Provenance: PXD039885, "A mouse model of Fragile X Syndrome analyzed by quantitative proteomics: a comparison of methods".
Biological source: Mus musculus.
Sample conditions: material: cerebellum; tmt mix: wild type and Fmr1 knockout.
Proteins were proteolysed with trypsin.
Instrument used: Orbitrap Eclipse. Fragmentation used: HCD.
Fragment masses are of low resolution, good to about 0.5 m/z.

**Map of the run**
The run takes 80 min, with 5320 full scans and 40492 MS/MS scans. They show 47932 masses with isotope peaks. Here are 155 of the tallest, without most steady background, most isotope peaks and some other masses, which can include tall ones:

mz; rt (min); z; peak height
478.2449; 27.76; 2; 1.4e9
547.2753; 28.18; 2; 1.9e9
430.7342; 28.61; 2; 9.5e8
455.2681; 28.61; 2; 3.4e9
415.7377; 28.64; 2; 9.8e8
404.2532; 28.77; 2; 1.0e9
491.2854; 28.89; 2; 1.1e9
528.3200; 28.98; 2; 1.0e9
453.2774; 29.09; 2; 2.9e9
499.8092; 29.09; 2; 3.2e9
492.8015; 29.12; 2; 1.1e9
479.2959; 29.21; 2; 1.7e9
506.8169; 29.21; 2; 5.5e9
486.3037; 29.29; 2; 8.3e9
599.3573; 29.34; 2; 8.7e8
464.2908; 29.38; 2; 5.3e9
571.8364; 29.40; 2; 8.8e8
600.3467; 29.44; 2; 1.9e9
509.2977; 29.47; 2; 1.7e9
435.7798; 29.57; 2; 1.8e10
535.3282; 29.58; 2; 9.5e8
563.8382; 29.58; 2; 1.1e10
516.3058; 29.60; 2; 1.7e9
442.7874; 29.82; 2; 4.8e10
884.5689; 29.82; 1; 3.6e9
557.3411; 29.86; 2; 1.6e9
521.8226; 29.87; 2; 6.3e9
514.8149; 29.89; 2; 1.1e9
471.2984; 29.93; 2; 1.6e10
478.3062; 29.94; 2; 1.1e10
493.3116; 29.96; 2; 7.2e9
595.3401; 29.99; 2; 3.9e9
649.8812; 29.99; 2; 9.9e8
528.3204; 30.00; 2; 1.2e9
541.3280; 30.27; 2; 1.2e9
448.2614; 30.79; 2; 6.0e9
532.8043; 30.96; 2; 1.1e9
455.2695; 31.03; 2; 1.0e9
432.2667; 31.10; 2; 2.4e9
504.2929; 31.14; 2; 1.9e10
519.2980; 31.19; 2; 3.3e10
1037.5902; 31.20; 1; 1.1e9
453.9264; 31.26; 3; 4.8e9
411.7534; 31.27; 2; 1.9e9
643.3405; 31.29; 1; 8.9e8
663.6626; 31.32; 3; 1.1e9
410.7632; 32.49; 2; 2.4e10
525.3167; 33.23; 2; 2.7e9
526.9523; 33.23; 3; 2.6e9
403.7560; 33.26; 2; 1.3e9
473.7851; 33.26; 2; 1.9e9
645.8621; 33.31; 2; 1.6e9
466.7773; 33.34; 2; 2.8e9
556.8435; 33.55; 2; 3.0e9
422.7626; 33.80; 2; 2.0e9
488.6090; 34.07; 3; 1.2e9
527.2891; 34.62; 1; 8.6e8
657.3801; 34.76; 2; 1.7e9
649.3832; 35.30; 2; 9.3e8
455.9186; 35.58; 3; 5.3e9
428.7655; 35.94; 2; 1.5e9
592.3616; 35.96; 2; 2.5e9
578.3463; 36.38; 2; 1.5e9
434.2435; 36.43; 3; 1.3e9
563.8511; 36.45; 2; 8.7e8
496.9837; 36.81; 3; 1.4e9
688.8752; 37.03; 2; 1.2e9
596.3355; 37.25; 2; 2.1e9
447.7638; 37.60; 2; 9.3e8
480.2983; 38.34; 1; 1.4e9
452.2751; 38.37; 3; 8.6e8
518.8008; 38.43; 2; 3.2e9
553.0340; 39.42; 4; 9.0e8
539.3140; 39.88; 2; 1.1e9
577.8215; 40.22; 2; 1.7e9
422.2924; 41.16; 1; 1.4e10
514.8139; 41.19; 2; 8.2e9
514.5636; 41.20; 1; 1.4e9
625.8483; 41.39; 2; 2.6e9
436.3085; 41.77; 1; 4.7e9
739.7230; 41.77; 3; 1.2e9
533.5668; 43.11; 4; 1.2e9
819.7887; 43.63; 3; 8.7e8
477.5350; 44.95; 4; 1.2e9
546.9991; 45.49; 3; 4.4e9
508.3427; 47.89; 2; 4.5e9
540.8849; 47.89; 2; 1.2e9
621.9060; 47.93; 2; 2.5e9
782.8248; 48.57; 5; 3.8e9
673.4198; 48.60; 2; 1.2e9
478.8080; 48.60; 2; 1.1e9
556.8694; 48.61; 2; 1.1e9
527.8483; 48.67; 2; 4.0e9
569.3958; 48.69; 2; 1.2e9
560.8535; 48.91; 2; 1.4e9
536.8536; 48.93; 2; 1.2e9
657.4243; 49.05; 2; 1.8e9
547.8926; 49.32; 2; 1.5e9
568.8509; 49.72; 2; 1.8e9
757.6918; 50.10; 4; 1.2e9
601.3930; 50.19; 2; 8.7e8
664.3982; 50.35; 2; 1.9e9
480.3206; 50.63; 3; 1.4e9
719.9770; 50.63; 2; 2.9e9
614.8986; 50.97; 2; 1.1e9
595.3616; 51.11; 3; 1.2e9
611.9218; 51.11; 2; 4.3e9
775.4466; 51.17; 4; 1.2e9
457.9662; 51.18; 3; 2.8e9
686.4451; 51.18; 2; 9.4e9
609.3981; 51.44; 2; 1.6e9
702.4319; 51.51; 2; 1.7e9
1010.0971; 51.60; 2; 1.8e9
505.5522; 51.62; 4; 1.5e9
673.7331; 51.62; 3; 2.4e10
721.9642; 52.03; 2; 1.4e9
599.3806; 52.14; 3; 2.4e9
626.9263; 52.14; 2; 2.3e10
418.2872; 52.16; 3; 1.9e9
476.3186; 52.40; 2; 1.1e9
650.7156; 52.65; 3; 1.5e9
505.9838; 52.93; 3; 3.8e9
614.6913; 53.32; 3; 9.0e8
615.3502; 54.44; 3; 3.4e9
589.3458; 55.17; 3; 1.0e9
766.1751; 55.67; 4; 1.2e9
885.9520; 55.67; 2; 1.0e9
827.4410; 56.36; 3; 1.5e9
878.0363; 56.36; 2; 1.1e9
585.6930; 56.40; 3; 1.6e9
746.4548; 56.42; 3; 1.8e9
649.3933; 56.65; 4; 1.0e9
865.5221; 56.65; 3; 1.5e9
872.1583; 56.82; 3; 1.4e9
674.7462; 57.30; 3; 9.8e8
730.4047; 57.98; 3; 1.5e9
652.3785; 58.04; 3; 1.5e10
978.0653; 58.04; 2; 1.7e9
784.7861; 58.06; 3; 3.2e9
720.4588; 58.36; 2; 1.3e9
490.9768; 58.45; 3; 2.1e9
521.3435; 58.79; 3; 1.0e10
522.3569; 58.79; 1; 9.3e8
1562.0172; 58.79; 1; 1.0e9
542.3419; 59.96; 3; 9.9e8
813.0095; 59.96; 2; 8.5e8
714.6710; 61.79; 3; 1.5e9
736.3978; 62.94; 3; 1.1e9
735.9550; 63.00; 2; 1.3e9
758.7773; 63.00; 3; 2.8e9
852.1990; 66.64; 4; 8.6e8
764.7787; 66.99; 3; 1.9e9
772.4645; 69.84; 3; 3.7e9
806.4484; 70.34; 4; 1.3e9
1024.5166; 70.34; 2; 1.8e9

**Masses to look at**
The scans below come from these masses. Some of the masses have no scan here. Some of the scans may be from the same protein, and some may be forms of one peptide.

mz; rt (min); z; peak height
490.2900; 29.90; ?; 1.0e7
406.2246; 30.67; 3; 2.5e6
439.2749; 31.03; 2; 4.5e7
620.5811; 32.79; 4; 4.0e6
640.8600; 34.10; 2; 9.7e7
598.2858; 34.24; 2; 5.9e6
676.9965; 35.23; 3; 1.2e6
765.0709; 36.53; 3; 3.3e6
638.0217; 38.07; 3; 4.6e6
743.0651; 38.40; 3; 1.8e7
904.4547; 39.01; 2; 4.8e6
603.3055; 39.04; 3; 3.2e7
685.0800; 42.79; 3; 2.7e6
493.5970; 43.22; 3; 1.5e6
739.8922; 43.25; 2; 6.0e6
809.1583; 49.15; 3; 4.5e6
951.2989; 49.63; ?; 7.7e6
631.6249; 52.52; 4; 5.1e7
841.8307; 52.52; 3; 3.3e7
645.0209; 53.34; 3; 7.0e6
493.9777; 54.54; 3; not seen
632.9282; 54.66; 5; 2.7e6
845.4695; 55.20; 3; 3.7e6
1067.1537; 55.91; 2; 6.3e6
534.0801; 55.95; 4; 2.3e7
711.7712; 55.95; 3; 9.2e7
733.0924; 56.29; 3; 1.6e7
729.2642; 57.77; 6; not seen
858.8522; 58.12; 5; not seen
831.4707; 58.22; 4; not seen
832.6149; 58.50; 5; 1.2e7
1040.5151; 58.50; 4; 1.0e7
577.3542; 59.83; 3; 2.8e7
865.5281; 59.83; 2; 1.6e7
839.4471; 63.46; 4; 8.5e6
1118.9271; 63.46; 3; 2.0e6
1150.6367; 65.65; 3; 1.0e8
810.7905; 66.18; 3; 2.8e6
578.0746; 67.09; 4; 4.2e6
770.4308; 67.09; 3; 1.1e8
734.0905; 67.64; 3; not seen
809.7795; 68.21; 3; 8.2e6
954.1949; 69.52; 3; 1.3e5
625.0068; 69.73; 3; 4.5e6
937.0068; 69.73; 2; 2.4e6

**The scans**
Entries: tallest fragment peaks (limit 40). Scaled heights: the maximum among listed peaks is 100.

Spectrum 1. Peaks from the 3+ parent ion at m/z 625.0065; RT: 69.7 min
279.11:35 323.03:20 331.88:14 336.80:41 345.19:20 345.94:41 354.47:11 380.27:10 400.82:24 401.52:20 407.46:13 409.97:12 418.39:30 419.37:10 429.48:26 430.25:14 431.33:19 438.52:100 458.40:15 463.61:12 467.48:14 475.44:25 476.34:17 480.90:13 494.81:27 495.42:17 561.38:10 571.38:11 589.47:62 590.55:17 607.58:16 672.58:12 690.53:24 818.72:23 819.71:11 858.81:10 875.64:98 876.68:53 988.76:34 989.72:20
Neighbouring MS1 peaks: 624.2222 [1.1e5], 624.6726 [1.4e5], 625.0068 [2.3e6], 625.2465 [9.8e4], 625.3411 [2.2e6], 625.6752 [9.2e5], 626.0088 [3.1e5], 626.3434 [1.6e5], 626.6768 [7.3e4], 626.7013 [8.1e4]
Peak labels: 279.11 [y2 +IM(+15.99)], 380.27 [y3 +T], 418.39 [b1 +(+304.21)-L], 475.44 [b2 +G], 589.47 [b3 +N], 690.53 [b4 +T], 345.94 [b4^2+], 818.72 [b5 +Q], 875.64 [b6 +G], 438.52 [b6^2+], 988.76 [b7 +I], 494.81 [b7^2+], 571.38 [b3-18], 672.58 [b4-18], 561.38 [a3], 419.37 [b1 isotope], 590.55 [b3 isotope], 819.71 [b5 isotope], 876.68 [b6 isotope], 989.72 [b7 isotope]
Best match: (+304.21)-LGNTQGIISAFSTIM(+15.99)
Probability correct: 99%

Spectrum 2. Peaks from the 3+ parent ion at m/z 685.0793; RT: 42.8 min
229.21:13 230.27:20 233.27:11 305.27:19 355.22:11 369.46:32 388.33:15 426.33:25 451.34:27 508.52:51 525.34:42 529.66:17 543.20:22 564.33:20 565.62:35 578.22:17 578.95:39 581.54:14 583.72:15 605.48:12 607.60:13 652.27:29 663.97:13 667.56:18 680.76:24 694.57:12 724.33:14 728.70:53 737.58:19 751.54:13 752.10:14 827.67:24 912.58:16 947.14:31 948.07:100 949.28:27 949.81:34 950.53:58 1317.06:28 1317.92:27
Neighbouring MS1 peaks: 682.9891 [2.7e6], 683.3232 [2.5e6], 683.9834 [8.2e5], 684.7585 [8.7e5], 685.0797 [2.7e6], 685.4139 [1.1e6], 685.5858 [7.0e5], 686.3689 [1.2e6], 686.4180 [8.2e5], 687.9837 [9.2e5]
Peak labels: 451.34 [y1 +K(+304.21)], 508.52 [y2 +G], 607.60 [y3 +V], 694.57 [y4 +S], 751.54 [y5 +G], 1317.06 [y10], 737.58 [b1 +(+304.21)-K(+304.21)], 369.46 [b1^2+], 543.20 [b4^2+ +PSY], 652.27 [b6^2+ +AF], 680.76 [b7^2+ +G], 724.33 [b8^2+ +S], 1317.92 [y10 isotope]
Best match: (+304.21)-K(+304.21)PSYAFGSVGK(+304.21)
Probability correct: 99%

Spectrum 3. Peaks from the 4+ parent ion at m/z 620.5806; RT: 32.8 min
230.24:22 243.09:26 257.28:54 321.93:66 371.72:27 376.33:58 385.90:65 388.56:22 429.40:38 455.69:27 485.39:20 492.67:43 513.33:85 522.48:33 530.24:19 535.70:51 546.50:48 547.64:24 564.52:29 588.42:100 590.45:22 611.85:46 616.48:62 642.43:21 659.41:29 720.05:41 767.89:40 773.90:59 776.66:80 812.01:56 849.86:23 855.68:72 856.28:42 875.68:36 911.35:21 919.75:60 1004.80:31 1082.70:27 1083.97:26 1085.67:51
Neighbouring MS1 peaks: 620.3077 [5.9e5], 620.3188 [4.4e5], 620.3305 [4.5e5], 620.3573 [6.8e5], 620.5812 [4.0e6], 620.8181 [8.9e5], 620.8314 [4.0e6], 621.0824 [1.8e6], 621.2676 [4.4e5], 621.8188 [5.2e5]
Peak labels: 388.56 [y3 +VNR], 230.24 [y4^2+ +A], 546.50 [y5 +S], 659.41 [y6 +L], 875.68 [y8 +SE], 1004.80 [y9 +E], 776.66 [y11^2+ +DK(+304.21)], 812.01 [y12^2+ +A], 855.68 [y13^2+ +S], 919.75 [y14^2+ +Q], 376.33 [b1 +(+304.21)-A], 513.33 [b2 +H], 257.28 [b2^2+], 642.43 [b3 +E], 321.93 [b3^2+], 385.90 [b4^2+ +Q], 522.48 [b7^2+ +SAD], 911.35 [b11^2+], 485.39 [a2], 616.48 [p-18^4+]
Best match: (+304.21)-AHEQSADK(+304.21)ESELSAVNR
Probability correct: 99%

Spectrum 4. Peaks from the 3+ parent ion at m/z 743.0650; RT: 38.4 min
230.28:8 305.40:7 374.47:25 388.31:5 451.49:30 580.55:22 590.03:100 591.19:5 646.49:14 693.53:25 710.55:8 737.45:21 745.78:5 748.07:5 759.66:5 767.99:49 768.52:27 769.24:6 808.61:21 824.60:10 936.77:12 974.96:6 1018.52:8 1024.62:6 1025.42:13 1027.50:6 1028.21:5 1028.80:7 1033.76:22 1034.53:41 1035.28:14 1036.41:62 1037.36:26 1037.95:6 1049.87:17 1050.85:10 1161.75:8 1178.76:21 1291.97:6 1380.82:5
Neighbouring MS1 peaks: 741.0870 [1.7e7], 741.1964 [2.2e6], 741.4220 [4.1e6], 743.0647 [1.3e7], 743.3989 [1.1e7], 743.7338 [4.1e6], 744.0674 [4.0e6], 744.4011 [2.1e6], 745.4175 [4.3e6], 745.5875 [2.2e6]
Peak labels: 451.49 [y1 +K(+304.21)], 580.55 [y2 +E], 693.53 [y3 +L], 808.61 [y4 +D], 936.77 [y5 +Q], 1049.87 [y6 +I], 374.47 [b5^2+], 1178.76 [b10], 590.03 [b10^2+], 1291.97 [b11 +I], 646.49 [b11^2+], 710.55 [b12^2+ +Q], 767.99 [b13^2+ +D], 824.60 [b14^2+ +L], 1161.75 [b10-17], 737.45 [p-18^3+], 1050.85 [y6 isotope]
Best match: (+304.21)-GGRGDTGSADIQDLEK(+304.21)
Probability correct: 90%

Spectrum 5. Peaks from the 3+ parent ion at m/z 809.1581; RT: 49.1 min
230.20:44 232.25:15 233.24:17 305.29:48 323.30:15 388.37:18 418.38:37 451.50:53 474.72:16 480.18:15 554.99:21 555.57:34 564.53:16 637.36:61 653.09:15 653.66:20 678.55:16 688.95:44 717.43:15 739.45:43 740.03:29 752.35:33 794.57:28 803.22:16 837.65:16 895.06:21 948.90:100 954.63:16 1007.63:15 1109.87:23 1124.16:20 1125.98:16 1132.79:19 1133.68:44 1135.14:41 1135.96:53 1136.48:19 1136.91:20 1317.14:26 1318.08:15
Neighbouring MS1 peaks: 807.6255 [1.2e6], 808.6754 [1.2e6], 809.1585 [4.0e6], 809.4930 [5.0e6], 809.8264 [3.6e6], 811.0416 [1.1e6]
Peak labels: 451.50 [y1 +K(+304.21)], 637.36 [y2 +W], 752.35 [y3 +D], 948.90 [y5 +PV], 418.38 [b1 +(+304.21)-L], 1109.87 [b5], 555.57 [b5^2+], 653.66 [b7^2+ +PV], 688.95 [b8^2+ +A], 739.45 [b9^2+ +T], 837.65 [b11^2+ +PV], 895.06 [b12^2+ +D]
Best match: (+304.21)-LTGTK(+304.21)PVATPVDWK(+304.21)
Probability correct: 99%

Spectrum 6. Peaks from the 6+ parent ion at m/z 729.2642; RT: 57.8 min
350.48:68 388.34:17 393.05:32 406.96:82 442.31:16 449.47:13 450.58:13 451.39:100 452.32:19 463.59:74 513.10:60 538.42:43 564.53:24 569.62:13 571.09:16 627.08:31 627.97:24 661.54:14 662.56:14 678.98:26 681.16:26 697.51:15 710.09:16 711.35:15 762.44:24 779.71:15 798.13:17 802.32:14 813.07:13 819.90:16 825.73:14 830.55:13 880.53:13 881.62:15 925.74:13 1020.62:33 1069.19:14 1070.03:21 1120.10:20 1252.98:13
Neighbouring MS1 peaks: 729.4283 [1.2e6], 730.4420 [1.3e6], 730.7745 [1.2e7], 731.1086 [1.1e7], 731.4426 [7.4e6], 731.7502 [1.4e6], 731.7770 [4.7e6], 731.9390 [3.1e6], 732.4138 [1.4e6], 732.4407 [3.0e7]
Peak labels: 451.39 [y1 +K(+304.21)], 564.53 [y2 +L], 779.71 [y4 +TN], 880.53 [y5 +T], 442.31 [b1 +(+304.21)-H], 350.48 [b3^2+ +EQ], 406.96 [b4^2+ +I], 925.74 [b5 +L], 463.59 [b5^2+], 513.10 [b6^2+ +V], 569.62 [b7^2+ +L], 627.08 [b8^2+ +D], 881.62 [b13^2+], 661.54 [y3-17], 762.44 [y4-17], 452.32 [y1 isotope]
Best match: (+304.21)-HEQILVLDPPSDLK(+304.21)FK(+304.21)GPFTDVVTTNLK(+304.21) with an M+2 precursor
Probability correct: 98%

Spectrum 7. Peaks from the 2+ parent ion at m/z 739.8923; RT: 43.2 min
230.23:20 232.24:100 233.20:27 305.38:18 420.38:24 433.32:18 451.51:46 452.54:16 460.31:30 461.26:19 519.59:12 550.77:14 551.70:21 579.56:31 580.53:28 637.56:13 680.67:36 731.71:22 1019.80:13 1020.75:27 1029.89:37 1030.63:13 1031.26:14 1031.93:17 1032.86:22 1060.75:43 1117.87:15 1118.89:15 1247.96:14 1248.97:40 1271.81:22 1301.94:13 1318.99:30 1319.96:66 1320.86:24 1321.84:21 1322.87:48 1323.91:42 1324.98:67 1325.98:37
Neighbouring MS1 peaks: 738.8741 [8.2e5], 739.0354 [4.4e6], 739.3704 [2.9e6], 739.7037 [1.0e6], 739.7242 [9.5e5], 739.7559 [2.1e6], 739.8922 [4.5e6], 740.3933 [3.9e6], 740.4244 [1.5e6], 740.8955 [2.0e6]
Peak labels: 232.24 [y2 +GR], 460.31 [y4 +LD], 420.38 [b1 +(+304.21)-D], 519.59 [b2 +V], 1019.80 [b7], 1247.96 [b9 +LD]
Best match: (+304.21)-DVQGSLDLDGR
Probability correct: 90%

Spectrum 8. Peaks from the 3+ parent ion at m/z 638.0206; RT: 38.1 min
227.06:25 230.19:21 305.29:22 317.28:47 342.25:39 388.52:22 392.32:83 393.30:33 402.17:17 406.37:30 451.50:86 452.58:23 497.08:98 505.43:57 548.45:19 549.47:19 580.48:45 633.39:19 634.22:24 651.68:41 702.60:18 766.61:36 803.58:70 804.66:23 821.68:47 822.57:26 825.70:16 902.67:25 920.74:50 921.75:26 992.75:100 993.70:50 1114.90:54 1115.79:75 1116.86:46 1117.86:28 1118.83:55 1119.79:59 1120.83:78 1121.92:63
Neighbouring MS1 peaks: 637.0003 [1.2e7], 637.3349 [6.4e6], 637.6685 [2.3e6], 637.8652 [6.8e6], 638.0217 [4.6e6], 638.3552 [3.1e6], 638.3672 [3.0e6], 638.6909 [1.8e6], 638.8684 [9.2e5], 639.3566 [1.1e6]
Peak labels: 451.50 [y1 +K(+304.21)], 580.48 [y2 +E], 651.68 [y3 +A], 766.61 [y4 +D], 992.75 [y6 +PE], 497.08 [y6^2+], 406.37 [b1 +(+304.21)-T], 505.43 [b2 +V], 821.68 [b5 +QST], 920.74 [b6 +V], 702.60 [b4-18], 803.58 [b5-18], 902.67 [b6-18], 633.39 [b3 or y3-18], 452.58 [y1 isotope], 822.57 [b5 isotope], 921.75 [b6 isotope], 993.70 [y6 isotope]
Best match: (+304.21)-TVQSTVPEDAEK(+304.21)
Probability correct: 99%

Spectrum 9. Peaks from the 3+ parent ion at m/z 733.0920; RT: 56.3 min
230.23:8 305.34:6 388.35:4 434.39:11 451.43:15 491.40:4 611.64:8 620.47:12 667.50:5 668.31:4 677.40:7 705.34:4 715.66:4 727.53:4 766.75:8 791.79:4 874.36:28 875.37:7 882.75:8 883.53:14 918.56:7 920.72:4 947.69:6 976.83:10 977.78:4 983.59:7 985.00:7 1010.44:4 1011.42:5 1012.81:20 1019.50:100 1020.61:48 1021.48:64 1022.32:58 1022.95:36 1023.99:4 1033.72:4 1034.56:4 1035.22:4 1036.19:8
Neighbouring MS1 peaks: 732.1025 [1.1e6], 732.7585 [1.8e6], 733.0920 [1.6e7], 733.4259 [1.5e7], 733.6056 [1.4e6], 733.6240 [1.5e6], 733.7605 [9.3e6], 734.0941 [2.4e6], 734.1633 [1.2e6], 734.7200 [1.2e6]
Peak labels: 451.43 [y1 +K(+304.21)], 667.50 [y3 +TD], 976.83 [y6 +PLV], 882.75 [y12^2+], 434.39 [b1 +(+304.21)-E], 491.40 [b2 +G], 677.40 [b3 +W], 918.56 [b5 +LQ], 611.64 [b7^2+ +FR], 874.36 [b12^2+], 977.78 [y6 isotope]
Best match: (+304.21)-EGWLQFRPLVTDK(+304.21)
Probability correct: 99%

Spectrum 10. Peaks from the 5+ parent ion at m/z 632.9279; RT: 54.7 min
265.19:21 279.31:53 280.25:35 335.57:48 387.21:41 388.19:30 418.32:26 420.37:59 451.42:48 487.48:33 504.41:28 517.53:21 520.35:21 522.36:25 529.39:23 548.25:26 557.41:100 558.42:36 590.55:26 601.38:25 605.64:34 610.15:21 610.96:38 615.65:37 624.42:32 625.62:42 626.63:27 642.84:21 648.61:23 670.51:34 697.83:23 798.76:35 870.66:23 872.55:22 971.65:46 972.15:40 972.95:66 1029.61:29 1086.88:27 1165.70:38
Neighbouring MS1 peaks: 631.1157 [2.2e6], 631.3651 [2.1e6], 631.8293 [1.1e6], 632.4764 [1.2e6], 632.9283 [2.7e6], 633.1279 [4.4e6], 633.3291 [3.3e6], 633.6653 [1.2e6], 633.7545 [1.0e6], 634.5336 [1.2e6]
Peak labels: 625.62 [y5], 971.65 [y16^2+], 420.37 [b1 +(+304.21)-D], 557.41 [b2 +H], 279.31 [b2^2+], 670.51 [b3 +L], 872.55 [b5-18], 529.39 [a2 or y9^2+], 558.42 [b2 isotope]
Best match: (+304.21)-DHLYGTLDPNTREWTDGLFTHVLR
Probability correct: 90%

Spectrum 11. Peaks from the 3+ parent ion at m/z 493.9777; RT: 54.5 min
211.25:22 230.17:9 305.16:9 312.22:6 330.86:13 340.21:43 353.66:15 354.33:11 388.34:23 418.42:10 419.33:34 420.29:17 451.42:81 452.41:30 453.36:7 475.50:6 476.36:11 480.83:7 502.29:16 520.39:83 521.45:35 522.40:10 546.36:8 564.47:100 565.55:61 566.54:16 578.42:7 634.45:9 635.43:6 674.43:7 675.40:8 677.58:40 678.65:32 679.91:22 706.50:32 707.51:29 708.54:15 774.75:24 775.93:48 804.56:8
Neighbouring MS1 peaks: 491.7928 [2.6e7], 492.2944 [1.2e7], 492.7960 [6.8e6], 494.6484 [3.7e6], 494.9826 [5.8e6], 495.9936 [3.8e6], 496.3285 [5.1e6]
Peak labels: 451.42 [y1 +K(+304.21)], 564.47 [y2 +L], 677.58 [y3 +I], 774.75 [y4 +P], 480.83 [y5^2+ +W], 419.33 [b1 +(+304.21)-N], 520.39 [b2 +T], 706.50 [b3 +W], 502.29 [b2-18], 452.41 [y1 isotope], 521.45 [b2 isotope]
Best match: (+304.21)-NTWPILK(+304.21)
Probability correct: 99%

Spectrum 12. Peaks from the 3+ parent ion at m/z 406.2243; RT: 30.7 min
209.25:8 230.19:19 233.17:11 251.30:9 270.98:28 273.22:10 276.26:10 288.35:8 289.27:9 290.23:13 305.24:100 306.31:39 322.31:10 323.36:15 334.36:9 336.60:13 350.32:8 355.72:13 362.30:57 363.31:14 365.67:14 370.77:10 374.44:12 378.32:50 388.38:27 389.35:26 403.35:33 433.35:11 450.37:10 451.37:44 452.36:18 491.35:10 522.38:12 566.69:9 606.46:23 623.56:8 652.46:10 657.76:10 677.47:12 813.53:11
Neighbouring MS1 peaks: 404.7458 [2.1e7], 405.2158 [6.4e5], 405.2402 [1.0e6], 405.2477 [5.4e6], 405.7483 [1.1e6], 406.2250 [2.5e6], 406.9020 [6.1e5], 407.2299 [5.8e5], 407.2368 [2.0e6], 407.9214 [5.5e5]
Peak labels: 290.23 [y2 +DR], 403.35 [y3 +L], 270.98 [y4^2+ +H], 813.53 [y7 +SDA], 491.35 [b2 +(+304.21)-VS], 606.46 [b3 +D], 677.47 [b4 +A], 273.22 [y2-17]
Best match: (+304.21)-VSDAHLDR
Probability correct: 95%

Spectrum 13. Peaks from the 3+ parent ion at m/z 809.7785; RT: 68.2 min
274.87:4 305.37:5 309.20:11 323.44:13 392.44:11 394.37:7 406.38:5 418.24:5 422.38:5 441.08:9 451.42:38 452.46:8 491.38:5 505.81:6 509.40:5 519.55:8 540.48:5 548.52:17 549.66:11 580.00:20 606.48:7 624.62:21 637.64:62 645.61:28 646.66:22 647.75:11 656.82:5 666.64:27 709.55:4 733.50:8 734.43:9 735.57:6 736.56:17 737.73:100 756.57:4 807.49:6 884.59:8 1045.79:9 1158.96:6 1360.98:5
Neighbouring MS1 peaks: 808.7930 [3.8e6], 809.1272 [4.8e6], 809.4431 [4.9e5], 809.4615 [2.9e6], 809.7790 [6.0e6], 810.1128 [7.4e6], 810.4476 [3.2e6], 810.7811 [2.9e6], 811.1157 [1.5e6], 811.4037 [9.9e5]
Peak labels: 451.42 [y1 +K(+304.21)], 637.64 [y2 +W], 736.56 [y3 +V], 807.49 [y4 +A], 406.38 [b1 +(+304.21)-T], 519.55 [b2 +I], 666.64 [b3 +F], 1045.79 [b7], 1158.96 [b8 +I], 580.00 [b8^2+], 1360.98 [b10 +SD], 709.55 [a4], 737.73 [b4 or b11-18^2+], 452.46 [y1 isotope]
Best match: (+304.21)-TIFAPPNISDMEAVWK(+304.21)
Probability correct: 99%

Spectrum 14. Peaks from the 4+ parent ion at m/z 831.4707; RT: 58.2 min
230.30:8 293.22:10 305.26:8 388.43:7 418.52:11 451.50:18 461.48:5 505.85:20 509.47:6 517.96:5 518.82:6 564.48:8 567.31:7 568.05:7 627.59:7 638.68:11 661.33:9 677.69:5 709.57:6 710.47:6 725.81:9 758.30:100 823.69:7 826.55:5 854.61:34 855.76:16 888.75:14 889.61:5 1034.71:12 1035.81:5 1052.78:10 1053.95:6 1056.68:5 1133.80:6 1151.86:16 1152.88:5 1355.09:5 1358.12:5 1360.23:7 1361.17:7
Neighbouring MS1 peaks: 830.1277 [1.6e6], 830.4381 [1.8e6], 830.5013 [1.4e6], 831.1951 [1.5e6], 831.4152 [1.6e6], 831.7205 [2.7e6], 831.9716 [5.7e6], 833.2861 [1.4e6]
Peak labels: 451.50 [y1 +K(+304.21)], 564.48 [y2 +I], 677.69 [y3 +I], 888.75 [y5 +PN], 661.33 [y6^2+ +K(+304.21)], 709.57 [y7^2+ +P], 823.69 [y9^2+ +MP], 627.59 [y11^3+ +FS], 418.52 [b1 +(+304.21)-L], 638.68 [b3 +GY], 725.81 [b4 +S], 854.61 [b5 +E], 1052.78 [b7 +PT], 1151.86 [b8 +V], 1034.71 [b7-18], 1133.80 [b8-18], 855.76 [b5 isotope], 889.61 [y5 isotope], 1035.81 [b7-18 isotope], 1053.95 [b7 isotope], 1152.88 [b8 isotope]
Best match: (+304.21)-LGYSEPTVYEFSMPPK(+304.21)PNIIK(+304.21)
Probability correct: 99%

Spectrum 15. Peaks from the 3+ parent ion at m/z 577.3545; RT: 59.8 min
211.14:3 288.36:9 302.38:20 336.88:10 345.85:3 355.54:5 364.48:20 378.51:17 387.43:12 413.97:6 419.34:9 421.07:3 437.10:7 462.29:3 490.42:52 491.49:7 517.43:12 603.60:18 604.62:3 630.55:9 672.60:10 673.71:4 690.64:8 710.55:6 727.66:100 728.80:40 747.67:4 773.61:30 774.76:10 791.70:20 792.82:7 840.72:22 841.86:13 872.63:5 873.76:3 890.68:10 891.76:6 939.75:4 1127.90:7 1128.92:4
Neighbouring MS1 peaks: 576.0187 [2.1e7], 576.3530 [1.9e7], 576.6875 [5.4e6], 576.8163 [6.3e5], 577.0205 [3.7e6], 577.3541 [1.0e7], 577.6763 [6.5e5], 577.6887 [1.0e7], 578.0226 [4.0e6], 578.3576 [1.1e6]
Peak labels: 288.36 [y2 +LR], 517.43 [y4 +TQ], 630.55 [y5 +L], 727.66 [y6 +P], 364.48 [y6^2+], 840.72 [y7 +L], 421.07 [y7^2+], 939.75 [y8 +V], 1127.90 [y10 +ST], 419.34 [b1 +(+304.21)-N], 490.42 [b2 +A], 603.60 [b3 +I], 302.38 [b3^2+], 690.64 [b4 +S], 345.85 [b4^2+], 791.70 [b5 +T], 890.68 [b6 +V], 710.55 [y6-17], 355.54 [y6-18^2+], 672.60 [b4-18], 773.61 [b5-18], 872.63 [b6-18], 437.10 [b6-18^2+], 491.49 [b2 isotope], 604.62 [b3 isotope], 673.71 [b4-18 isotope], 728.80 [y6 isotope], 774.76 [b5-18 isotope], 792.82 [b5 isotope], 841.86 [y7 isotope], 873.76 [b6-18 isotope], 891.76 [b6 isotope], 1128.92 [y10 isotope]
Best match: (+304.21)-NAISTVLPLTQLR
Probability correct: 99%

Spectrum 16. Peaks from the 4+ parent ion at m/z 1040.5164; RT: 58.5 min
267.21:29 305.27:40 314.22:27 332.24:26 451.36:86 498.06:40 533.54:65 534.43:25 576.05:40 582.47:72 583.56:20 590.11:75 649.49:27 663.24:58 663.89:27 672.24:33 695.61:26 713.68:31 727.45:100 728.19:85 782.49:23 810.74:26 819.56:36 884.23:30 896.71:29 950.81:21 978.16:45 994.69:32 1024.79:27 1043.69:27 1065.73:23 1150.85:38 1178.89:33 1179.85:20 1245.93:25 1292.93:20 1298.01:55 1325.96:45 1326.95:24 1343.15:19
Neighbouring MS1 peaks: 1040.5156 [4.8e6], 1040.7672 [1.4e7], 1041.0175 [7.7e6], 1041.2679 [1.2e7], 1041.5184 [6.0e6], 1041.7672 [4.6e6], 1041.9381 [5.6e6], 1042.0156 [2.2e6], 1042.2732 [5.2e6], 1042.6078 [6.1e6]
Peak labels: 451.36 [y1 +K(+304.21)], 582.47 [y2 +M], 695.61 [y3 +I], 782.49 [y4 +S], 896.71 [y5 +N], 1043.69 [y6 +F], 1245.93 [y8 +TT], 994.69 [b5], 498.06 [b5^2+], 1065.73 [b6 +A], 533.54 [b6^2+], 1178.89 [b7 +L], 590.11 [b7^2+], 1325.96 [b8 +F], 727.45 [b9^2+ +Q], 819.56 [b11^2+ +PS], 978.16 [b14^2+ +FLG], 810.74 [b11-18^2+], 1150.85 [b17-18^2+ or a7], 583.56 [y2 isotope], 1179.85 [b7 isotope], 1326.95 [b8 isotope]
Best match: (+304.21)-FRC(+57.02)PEALFQPSFLGM(+15.99)ESC(+57.02)GIHETTFNSIMK(+304.21)
Probability correct: 90%

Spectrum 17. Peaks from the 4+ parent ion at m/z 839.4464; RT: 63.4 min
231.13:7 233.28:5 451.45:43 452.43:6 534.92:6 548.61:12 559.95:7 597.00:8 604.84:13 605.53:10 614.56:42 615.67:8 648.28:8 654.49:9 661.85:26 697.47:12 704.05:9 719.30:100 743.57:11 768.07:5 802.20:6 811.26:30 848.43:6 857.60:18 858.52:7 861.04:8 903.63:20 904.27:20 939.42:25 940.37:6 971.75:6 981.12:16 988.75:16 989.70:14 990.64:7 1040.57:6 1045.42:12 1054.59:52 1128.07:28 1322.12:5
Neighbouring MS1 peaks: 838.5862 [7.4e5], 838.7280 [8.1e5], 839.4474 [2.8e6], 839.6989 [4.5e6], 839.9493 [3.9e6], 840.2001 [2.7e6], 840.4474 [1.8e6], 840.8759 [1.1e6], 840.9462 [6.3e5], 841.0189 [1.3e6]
Peak labels: 451.45 [y1 +K(+304.21)], 614.56 [y2 +Y], 743.57 [y3 +E], 857.60 [y4 +N], 988.75 [y5 +M], 452.43 [b1 +(+304.21)-F], 548.61 [b6^2+], 604.84 [b7^2+ +I], 661.85 [b8^2+ +I], 719.30 [b9^2+ +D], 811.26 [b11^2+ +PS], 903.63 [b13^2+ +GQ], 939.42 [b14^2+ +A], 1128.07 [b17^2+ +TEF], 971.75 [y5-17], 802.20 [b11-18^2+], 1045.42 [b16-18^2+], 615.67 [y2 isotope], 858.52 [y4 isotope]
Best match: (+304.21)-FNRYPLIIDPSGQATEFIMNEYK(+304.21)
Probability correct: 99%

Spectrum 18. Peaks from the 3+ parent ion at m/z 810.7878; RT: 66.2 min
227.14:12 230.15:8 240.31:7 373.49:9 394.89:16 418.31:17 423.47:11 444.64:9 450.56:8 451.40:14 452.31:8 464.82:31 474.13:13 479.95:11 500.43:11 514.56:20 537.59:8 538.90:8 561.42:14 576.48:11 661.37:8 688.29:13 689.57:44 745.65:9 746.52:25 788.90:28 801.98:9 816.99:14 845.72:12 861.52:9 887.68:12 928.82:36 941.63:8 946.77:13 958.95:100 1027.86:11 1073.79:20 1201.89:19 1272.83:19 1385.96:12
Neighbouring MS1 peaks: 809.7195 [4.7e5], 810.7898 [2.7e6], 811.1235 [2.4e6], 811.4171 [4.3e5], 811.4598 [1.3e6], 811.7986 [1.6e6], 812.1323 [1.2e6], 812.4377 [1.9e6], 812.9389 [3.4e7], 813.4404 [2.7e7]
Peak labels: 746.52 [y7], 861.52 [y8 +D], 958.95 [y9 +P], 479.95 [y9^2+], 1073.79 [y10 +D], 537.59 [y10^2+], 1201.89 [y11 +Q], 1272.83 [y12 +A], 1385.96 [y13 +L], 418.31 [b1 +(+304.21)-I], 576.48 [b3 +GT], 689.57 [b4 +I], 788.90 [b5 +V], 394.89 [b5^2+], 845.72 [b6 +G], 423.47 [b6^2+], 946.77 [b7 +T], 941.63 [y9-17], 1027.86 [b8-18], 474.13 [b7^2+ or y4]
Best match: (+304.21)-IGTIVGTVLAQDPDSANSLVR
Probability correct: 99%

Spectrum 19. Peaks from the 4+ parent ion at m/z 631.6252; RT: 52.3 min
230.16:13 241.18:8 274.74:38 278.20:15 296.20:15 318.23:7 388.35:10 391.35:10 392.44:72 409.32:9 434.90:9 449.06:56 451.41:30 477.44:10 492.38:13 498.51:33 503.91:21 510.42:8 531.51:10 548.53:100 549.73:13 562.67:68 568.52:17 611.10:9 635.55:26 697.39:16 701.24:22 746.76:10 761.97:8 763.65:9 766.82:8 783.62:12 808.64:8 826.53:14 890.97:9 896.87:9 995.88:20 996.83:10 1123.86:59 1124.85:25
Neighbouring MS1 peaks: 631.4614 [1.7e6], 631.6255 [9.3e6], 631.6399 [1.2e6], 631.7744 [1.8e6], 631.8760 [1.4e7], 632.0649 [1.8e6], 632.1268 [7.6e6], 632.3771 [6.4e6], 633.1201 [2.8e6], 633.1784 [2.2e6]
Peak labels: 451.41 [y1 +K(+304.21)], 548.53 [y2 +P], 274.74 [y2^2+], 635.55 [y3 +S], 318.23 [y3^2+], 763.65 [y4 +Q], 531.51 [b2 +(+304.21)-LL], 783.62 [b4 +HD], 392.44 [b4^2+], 449.06 [b5^2+ +L], 995.88 [b6 +V], 498.51 [b6^2+], 1123.86 [b7 +Q], 562.67 [b7^2+], 611.10 [b8^2+ +P], 766.82 [b11^2+ +PTI], 701.24 [y10^2+ or b10-18^2+], 996.83 [b6 isotope], 1124.85 [b7 isotope]
Best match: (+304.21)-LLHDLVQPPTITQQSPK(+304.21)
Probability correct: 99%

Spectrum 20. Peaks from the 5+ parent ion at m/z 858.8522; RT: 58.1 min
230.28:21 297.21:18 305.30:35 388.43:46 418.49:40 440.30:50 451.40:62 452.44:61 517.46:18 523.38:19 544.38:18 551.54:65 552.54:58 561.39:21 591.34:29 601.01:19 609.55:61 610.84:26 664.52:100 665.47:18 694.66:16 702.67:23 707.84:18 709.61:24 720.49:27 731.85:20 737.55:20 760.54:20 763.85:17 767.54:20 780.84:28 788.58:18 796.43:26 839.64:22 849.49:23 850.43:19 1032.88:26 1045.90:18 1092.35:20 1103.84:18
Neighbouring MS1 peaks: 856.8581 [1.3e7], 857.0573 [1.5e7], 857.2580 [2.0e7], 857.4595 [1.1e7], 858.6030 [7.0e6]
Peak labels: 451.40 [y1 +K(+304.21)], 552.54 [y2 +T], 609.55 [y3 +G], 305.30 [y3^2+], 737.55 [y4 +Q], 551.54 [b2 +(+304.21)-M(+15.99)V], 664.52 [b3 +I], 1103.84 [b8], 709.61 [b11^2+ +VNT], 720.49 [y4-17], 523.38 [a2], 665.47 [b3 isotope]
Best match: (+304.21)-M(+15.99)VIPGGIDVNTYLQK(+304.21)PSQGM(+15.99)TSADDFFQGTK(+304.21)
Probability correct: 90%

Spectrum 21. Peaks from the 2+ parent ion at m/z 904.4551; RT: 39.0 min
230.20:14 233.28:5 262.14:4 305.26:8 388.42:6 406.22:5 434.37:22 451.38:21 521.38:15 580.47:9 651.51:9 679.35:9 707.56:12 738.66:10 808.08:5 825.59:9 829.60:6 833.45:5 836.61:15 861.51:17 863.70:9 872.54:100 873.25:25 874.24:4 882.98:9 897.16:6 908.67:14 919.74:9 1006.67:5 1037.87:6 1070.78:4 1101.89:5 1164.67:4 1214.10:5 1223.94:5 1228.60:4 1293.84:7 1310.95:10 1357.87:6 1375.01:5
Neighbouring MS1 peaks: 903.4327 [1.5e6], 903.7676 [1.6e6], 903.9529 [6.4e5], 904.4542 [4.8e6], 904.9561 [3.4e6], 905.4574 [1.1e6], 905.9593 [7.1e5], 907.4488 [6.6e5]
Peak labels: 451.38 [y1 +K(+304.21)], 580.47 [y2 +E], 651.51 [y3 +A], 738.66 [y4 +S], 825.59 [y5 +S], 434.37 [b1 +(+304.21)-E], 521.38 [b2 +S], 707.56 [b3 +W], 836.61 [b4 +E], 1070.78 [b6 +M(+15.99)S], 1228.60 [b8 +SA], 406.22 [a1]
Best match: (+304.21)-ESWEM(+15.99)SSAEK(+304.21)
Probability correct: 99%

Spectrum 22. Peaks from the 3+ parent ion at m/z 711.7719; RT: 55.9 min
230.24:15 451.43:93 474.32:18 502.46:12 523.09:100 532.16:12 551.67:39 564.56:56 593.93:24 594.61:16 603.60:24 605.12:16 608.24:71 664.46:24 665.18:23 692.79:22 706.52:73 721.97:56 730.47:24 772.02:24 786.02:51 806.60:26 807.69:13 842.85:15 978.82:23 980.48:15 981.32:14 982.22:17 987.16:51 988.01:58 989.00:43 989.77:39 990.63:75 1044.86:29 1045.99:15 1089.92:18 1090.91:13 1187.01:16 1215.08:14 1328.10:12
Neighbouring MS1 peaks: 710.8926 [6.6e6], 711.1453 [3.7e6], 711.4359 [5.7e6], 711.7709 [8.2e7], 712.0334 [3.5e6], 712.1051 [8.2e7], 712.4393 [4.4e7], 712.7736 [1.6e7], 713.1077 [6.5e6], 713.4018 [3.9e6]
Peak labels: 451.43 [y1 +K(+304.21)], 564.56 [y2 +L], 692.79 [y3 +Q], 806.60 [y4 +N], 1089.92 [y7 +GLL], 1044.86 [b6], 523.09 [b6^2+], 551.67 [b7^2+ +G], 1215.08 [b8 +L], 608.24 [b8^2+], 1328.10 [b9 +L], 664.46 [b9^2+], 807.69 [y4 isotope], 1045.99 [b6 isotope], 1090.91 [y7 isotope]
Best match: (+304.21)-LRQNLDGLLNQLK(+304.21)
Probability correct: 99%

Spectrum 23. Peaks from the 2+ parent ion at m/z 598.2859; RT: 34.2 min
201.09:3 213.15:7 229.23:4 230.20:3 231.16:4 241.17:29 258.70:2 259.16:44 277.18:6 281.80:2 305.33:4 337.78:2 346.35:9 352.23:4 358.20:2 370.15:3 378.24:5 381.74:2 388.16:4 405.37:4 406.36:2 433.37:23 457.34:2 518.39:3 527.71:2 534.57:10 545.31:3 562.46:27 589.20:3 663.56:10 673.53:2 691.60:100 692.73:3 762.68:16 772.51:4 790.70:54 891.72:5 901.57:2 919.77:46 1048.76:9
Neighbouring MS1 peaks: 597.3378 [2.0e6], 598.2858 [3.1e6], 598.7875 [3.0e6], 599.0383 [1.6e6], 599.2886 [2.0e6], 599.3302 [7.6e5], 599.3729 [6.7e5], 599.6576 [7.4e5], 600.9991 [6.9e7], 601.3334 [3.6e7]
Peak labels: 277.18 [y2 +EE], 433.37 [b1 +(+304.21)-Q], 562.46 [b2 +E], 691.60 [b3 +E], 790.70 [b4 +V], 919.77 [b5 +E], 1048.76 [b6 +E], 545.31 [b2-17], 673.53 [b3-18], 772.51 [b4-18], 901.57 [b5-18], 405.37 [a1], 534.57 [a2], 663.56 [a3], 762.68 [a4], 891.72 [a5], 692.73 [b3 isotope]
Best match: (+304.21)-QEEVEEE
Probability correct: 99%

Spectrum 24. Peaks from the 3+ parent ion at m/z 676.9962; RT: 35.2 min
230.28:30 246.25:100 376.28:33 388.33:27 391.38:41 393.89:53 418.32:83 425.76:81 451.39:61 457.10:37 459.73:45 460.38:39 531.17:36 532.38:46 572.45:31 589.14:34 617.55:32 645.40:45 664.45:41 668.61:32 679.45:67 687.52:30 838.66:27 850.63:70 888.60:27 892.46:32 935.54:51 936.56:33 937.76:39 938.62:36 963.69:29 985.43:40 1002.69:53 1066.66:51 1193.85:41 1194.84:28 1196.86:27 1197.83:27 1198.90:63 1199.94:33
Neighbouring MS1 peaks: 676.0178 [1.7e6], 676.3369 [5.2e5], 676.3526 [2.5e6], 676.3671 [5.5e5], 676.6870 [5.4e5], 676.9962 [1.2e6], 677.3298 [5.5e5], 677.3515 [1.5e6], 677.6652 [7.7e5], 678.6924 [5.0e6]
Peak labels: 246.25 [y2 +AR], 460.38 [y4 +VD], 664.45 [y6 +GM(+15.99)], 376.28 [y7^2+ +S], 838.66 [y8 +S], 1066.66 [y10 +NN], 418.32 [b1 +(+304.21)-I], 532.38 [b2 +N], 679.45 [b3 +M(+15.99)], 850.63 [b5 +NG], 963.69 [b6 +I], 892.46 [b14^2+]
Best match: (+304.21)-INM(+15.99)NGINNSSGM(+15.99)VDAR
Probability correct: 99%

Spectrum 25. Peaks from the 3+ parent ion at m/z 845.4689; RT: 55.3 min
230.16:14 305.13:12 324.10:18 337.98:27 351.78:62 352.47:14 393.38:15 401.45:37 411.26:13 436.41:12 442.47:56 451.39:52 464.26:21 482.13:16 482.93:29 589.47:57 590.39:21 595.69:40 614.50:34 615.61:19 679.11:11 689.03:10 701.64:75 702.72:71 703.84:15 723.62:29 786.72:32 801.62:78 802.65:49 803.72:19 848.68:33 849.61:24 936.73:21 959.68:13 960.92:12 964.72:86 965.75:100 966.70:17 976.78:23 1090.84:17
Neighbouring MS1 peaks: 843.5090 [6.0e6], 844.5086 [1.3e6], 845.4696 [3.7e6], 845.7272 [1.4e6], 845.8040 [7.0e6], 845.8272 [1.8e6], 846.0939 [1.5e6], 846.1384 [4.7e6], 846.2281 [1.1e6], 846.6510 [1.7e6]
Peak labels: 451.39 [y1 +K(+304.21)], 614.50 [y2 +Y], 701.64 [y3 +S], 848.68 [y4 +F], 976.78 [y5 +Q], 689.03 [y9^2+], 442.47 [b1 +(+304.21)-H], 589.47 [b2 +F], 801.62 [b4 +IV], 401.45 [b4^2+], 964.72 [b5 +Y], 482.93 [b5^2+], 723.62 [b10^2+], 959.68 [y5-17], 679.11 [b9-18^2+], 936.73 [a5], 590.39 [b2 isotope], 802.65 [b4 isotope]
Best match: (+304.21)-HFIVYPPESAIQFSYK(+304.21)
Probability correct: 99%

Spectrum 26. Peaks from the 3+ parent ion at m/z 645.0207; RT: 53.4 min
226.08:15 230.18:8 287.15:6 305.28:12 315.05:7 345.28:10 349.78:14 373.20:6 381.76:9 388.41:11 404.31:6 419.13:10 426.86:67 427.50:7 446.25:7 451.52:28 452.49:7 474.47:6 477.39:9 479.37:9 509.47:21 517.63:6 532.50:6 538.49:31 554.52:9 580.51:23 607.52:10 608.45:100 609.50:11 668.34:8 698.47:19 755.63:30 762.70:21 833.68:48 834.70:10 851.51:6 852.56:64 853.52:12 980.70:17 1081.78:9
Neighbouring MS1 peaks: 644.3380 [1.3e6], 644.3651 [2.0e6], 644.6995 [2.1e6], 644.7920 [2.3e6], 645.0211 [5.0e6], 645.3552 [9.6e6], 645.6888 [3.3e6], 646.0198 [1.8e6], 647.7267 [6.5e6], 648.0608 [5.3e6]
Peak labels: 451.52 [y1 +K(+304.21)], 538.49 [y2 +S], 349.78 [y3^2+ +C(+57.02)], 755.63 [y4 +G], 852.56 [y5 +P], 426.86 [y5^2+], 477.39 [y6^2+ +T], 452.49 [b1 +(+304.21)-F], 509.47 [b2 +G], 608.45 [b3 +V], 762.70 [b5 +PG], 833.68 [b6 +A], 980.70 [b7 +F], 1081.78 [b8 +T], 532.50 [b8-18^2+], 580.51 [a3], 698.47 [y3 or b11^2+], 609.50 [b3 isotope], 834.70 [b6 isotope], 853.52 [y5 isotope]
Best match: (+304.21)-FGVPGAFTPGC(+57.02)SK(+304.21)
Probability correct: 99%

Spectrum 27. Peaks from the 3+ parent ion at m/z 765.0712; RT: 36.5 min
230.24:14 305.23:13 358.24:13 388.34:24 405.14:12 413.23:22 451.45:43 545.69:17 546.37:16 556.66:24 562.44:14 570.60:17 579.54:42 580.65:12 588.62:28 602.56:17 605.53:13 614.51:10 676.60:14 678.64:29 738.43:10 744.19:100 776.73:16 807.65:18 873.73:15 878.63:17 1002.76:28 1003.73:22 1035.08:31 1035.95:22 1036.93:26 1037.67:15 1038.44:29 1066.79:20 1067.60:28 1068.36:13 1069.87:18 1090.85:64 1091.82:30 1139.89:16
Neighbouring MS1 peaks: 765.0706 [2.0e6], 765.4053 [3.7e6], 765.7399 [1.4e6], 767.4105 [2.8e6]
Peak labels: 451.45 [y1 +K(+304.21)], 579.54 [y2 +Q], 678.64 [y3 +V], 807.65 [y4 +E], 878.63 [y5 +A], 1090.85 [y7 +PD], 614.51 [y8^2+ +H], 358.24 [b3 +(+42.01)-SLD], 1066.79 [b6 +M(+15.99)K(+304.21)E], 602.56 [b7^2+ +H], 744.19 [b10^2+ +PDA], 605.53 [y8-18^2+], 580.65 [y2 isotope], 1091.82 [y7 isotope]
Best match: (+42.01)-SLDM(+15.99)K(+304.21)EHPDAEVQK(+304.21)
Probability correct: 99%

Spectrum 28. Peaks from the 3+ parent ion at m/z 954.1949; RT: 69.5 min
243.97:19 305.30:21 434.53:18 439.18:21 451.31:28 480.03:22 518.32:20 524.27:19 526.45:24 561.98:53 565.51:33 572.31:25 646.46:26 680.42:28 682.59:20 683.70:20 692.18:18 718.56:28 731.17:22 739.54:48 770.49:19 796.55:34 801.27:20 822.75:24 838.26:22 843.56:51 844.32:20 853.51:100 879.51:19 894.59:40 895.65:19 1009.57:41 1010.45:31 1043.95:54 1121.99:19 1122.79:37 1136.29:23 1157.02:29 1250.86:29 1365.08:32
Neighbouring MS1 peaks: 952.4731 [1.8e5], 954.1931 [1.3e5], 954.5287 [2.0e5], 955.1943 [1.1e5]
Peak labels: 451.31 [y1 +K(+304.21)], 565.51 [y2 +N], 680.42 [y3 +D], 843.56 [y4 +Y], 1043.95 [y6 +SL], 1157.02 [y7 +L], 1121.99 [y16^2+], 518.32 [b2 +(+304.21)-VN], 894.59 [b5 +TFQ], 1122.79 [b7 +DL], 561.98 [b7^2+], 1250.86 [b8 +Q], 1365.08 [b9 +N], 739.54 [b10^2+ +L], 796.55 [b11^2+ +N], 434.53 [y1-17], 1009.57 [b6 or b15^2+], 895.65 [b5 isotope]
Best match: (+304.21)-VNTFQDLQNLNLLSLYDNK(+304.21)
Probability correct: 99%

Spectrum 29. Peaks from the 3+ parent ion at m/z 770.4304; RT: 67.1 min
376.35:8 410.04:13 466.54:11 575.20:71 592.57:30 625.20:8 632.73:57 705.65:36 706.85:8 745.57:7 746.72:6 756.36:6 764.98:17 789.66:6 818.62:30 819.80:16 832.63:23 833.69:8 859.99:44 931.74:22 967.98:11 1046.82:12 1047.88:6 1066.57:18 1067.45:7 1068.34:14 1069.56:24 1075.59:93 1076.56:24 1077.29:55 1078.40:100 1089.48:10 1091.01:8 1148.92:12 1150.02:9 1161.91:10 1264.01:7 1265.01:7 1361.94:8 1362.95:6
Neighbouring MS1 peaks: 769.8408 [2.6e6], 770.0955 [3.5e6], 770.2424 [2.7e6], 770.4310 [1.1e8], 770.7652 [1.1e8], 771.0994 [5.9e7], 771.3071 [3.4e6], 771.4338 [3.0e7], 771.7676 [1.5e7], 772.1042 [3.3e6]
Peak labels: 1148.92 [y10], 575.20 [y10^2+], 1264.01 [y11 +D], 632.73 [y11^2+], 967.98 [y17^2+], 376.35 [b1 +(+304.21)-A], 592.57 [b3 +TD], 705.65 [b4 +L], 818.62 [b5 +L], 410.04 [b5^2+], 1046.82 [b7 +LD], 1161.91 [b8 +D], 625.20 [b9^2+ +S], 1361.94 [b10 +L], 1068.34 [b17^2+], 745.57 [y6-17], 832.63 [y7-17], 931.74 [b6 or y8-17], 706.85 [b4 isotope], 819.80 [b5 isotope], 833.69 [y7-17 isotope], 1047.88 [b7 isotope], 1150.02 [y10 isotope], 1362.95 [b10 isotope]
Best match: (+304.21)-ATDLLLDDSLVSLFGNRR
Probability correct: 99%

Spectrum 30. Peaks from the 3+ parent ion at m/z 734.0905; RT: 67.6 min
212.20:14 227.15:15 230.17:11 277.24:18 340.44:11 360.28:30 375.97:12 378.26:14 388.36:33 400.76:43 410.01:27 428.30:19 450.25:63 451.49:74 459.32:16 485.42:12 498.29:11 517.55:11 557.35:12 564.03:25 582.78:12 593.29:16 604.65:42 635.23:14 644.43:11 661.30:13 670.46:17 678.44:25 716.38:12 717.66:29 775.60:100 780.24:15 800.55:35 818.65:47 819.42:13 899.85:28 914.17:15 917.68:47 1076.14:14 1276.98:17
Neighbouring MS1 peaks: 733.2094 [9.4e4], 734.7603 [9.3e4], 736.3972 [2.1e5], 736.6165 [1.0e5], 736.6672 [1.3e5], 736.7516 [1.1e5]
Peak labels: 451.49 [y1 +K(+304.21)], 678.44 [y3 +NL], 775.60 [y4 +P], 388.36 [y4^2+], 604.65 [b3 +(+304.21)-AID], 717.66 [b4 +L], 818.65 [b5 +T], 410.01 [b5^2+], 917.68 [b6 +V], 800.55 [b5-18]
Best match: (+304.21)-AIDLTVFETMPNLK(+304.21)
Probability correct: 99%

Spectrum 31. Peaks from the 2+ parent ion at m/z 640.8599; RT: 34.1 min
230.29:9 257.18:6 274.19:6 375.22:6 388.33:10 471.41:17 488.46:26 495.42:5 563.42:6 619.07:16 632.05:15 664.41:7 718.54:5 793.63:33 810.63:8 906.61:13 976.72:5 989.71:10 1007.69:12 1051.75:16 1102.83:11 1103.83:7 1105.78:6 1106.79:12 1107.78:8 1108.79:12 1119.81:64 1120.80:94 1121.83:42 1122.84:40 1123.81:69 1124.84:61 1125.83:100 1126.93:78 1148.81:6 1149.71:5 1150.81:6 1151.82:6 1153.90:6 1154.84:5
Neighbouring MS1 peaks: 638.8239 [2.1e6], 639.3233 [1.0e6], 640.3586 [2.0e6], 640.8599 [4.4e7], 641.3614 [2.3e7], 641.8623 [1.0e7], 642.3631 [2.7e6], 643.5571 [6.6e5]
Peak labels: 274.19 [y2 +VR], 375.22 [y3 +T], 488.46 [y4 +L], 718.54 [y6 +TE], 563.42 [b3 +(+304.21)-GSN], 664.41 [b4 +T], 793.63 [b5 +E], 906.61 [b6 +L], 1007.69 [b7 +T], 1106.79 [b8 +V], 471.41 [y4-17], 989.71 [b7-18], 632.05 [p-18^2+], 1107.78 [b8 isotope]
Best match: (+304.21)-GSNTELTVR
Probability correct: 90%

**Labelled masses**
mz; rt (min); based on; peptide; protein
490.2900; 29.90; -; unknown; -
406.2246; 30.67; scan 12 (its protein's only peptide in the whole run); (+304.21)-VSDAHLDR; Hrg (rests on one peptide)
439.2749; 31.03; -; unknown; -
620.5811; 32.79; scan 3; (+304.21)-AHEQSADK(+304.21)ESELSAVNR; Arhgap21
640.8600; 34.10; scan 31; (+304.21)-GSNTELTVR; Ncam2
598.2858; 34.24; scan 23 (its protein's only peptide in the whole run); (+304.21)-QEEVEEE; Slc44a2 (rests on one peptide)
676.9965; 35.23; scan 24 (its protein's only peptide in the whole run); (+304.21)-INM(+15.99)NGINNSSGM(+15.99)VDAR; Ube2v2 (rests on one peptide)
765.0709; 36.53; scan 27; (+42.01)-SLDM(+15.99)K(+304.21)EHPDAEVQK(+304.21); Tpmt
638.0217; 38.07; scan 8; (+304.21)-TVQSTVPEDAEK(+304.21); Dock11
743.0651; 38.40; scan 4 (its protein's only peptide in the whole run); (+304.21)-GGRGDTGSADIQDLEK(+304.21); Srprb (rests on one peptide)
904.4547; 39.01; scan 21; (+304.21)-ESWEM(+15.99)SSAEK(+304.21); Fkbp4
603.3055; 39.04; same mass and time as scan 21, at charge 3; (+304.21)-ESWEM(+15.99)SSAEK(+304.21); Fkbp4
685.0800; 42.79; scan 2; (+304.21)-K(+304.21)PSYAFGSVGK(+304.21); Fkbp4
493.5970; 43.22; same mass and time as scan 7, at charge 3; (+304.21)-DVQGSLDLDGR; Dock11
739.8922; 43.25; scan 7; (+304.21)-DVQGSLDLDGR; Dock11
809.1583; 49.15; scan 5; (+304.21)-LTGTK(+304.21)PVATPVDWK(+304.21); Prdx6
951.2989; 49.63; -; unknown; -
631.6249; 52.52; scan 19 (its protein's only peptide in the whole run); (+304.21)-LLHDLVQPPTITQQSPK(+304.21); Nrcam (rests on one peptide)
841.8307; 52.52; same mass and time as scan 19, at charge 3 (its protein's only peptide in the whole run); (+304.21)-LLHDLVQPPTITQQSPK(+304.21); Nrcam (rests on one peptide)
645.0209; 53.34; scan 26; (+304.21)-FGVPGAFTPGC(+57.02)SK(+304.21); Prdx5
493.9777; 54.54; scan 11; (+304.21)-NTWPILK(+304.21); Inpp5j
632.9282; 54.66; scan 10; (+304.21)-DHLYGTLDPNTREWTDGLFTHVLR; Dync1h1
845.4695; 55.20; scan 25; (+304.21)-HFIVYPPESAIQFSYK(+304.21); Arhgap21
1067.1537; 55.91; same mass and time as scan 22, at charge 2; (+304.21)-LRQNLDGLLNQLK(+304.21); Dync1h1
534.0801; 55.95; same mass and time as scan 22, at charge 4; (+304.21)-LRQNLDGLLNQLK(+304.21); Dync1h1
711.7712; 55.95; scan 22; (+304.21)-LRQNLDGLLNQLK(+304.21); Dync1h1
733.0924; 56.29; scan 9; (+304.21)-EGWLQFRPLVTDK(+304.21); Arhgap21
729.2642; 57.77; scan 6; (+304.21)-HEQILVLDPPSDLK(+304.21)FK(+304.21)GPFTDVVTTNLK(+304.21) with an M+2 precursor; Vapa
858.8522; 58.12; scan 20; (+304.21)-M(+15.99)VIPGGIDVNTYLQK(+304.21)PSQGM(+15.99)TSADDFFQGTK(+304.21); Crmp1
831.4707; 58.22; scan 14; (+304.21)-LGYSEPTVYEFSMPPK(+304.21)PNIIK(+304.21); Ncam2
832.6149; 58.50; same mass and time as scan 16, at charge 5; (+304.21)-FRC(+57.02)PEALFQPSFLGM(+15.99)ESC(+57.02)GIHETTFNSIMK(+304.21); Actb (or a close relative)
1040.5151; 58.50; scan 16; (+304.21)-FRC(+57.02)PEALFQPSFLGM(+15.99)ESC(+57.02)GIHETTFNSIMK(+304.21); Actb (or a close relative)
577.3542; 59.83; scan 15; (+304.21)-NAISTVLPLTQLR; Dync1h1
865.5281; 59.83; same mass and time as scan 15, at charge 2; (+304.21)-NAISTVLPLTQLR; Dync1h1
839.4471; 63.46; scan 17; (+304.21)-FNRYPLIIDPSGQATEFIMNEYK(+304.21); Dync1h1
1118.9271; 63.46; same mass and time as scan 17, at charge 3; (+304.21)-FNRYPLIIDPSGQATEFIMNEYK(+304.21); Dync1h1
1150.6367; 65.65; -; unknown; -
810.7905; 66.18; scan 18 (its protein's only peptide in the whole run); (+304.21)-IGTIVGTVLAQDPDSANSLVR; Cdh18 (rests on one peptide)
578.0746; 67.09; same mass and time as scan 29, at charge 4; (+304.21)-ATDLLLDDSLVSLFGNRR; Prdx5
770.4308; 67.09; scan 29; (+304.21)-ATDLLLDDSLVSLFGNRR; Prdx5
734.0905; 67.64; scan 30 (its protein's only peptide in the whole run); (+304.21)-AIDLTVFETMPNLK(+304.21); Lrrtm2 (rests on one peptide)
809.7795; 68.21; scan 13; (+304.21)-TIFAPPNISDMEAVWK(+304.21); Vapa
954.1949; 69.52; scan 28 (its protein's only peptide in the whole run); (+304.21)-VNTFQDLQNLNLLSLYDNK(+304.21); Slit3 (rests on one peptide)
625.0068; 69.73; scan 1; (+304.21)-LGNTQGIISAFSTIM(+15.99); Atp5po
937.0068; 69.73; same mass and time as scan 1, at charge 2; (+304.21)-LGNTQGIISAFSTIM(+15.99); Atp5po

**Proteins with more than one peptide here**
- Scans 2 and 21: 2 peptides of Peptidyl-prolyl cis-trans isomerase FKBP4 (Fkbp4, P30416). These scans cover residues 222-232 and 257-266 of its 458 residues.
- Scans 3, 9 and 25: 3 peptides of Rho GTPase-activating protein 21 (Arhgap21, Q6DFV3). These scans cover residues 72-87, 929-941 and 1808-1824 of its 1945 residues.
- Scans 6 and 13: 2 peptides of Vesicle-associated membrane protein-associated protein A (Vapa, Q9WV55). These scans cover residues 11-38 and 99-114 of its 249 residues.
- Scans 7 and 8: 2 peptides of Dedicator of cytokinesis protein 11 (Dock11, A2AF47). These scans cover residues 83-94 and 537-547 of its 2073 residues.
- Scans 10, 15, 17 and 22: 4 peptides of Cytoplasmic dynein 1 heavy chain 1 (Dync1h1, Q9JHU4). These scans cover residues 1357-1369, 2260-2283, 3581-3603 and 4577-4589 of its 4644 residues.
- Scans 14 and 31: 2 peptides of Neural cell adhesion molecule 2 (Ncam2, O35136). These scans cover residues 261-269 and 672-692 of its 837 residues.
- Scans 26 and 29: 2 peptides of Peroxiredoxin-5, mitochondrial (Prdx5, P99029). These scans cover residues 86-98 and 156-173 of its 210 residues.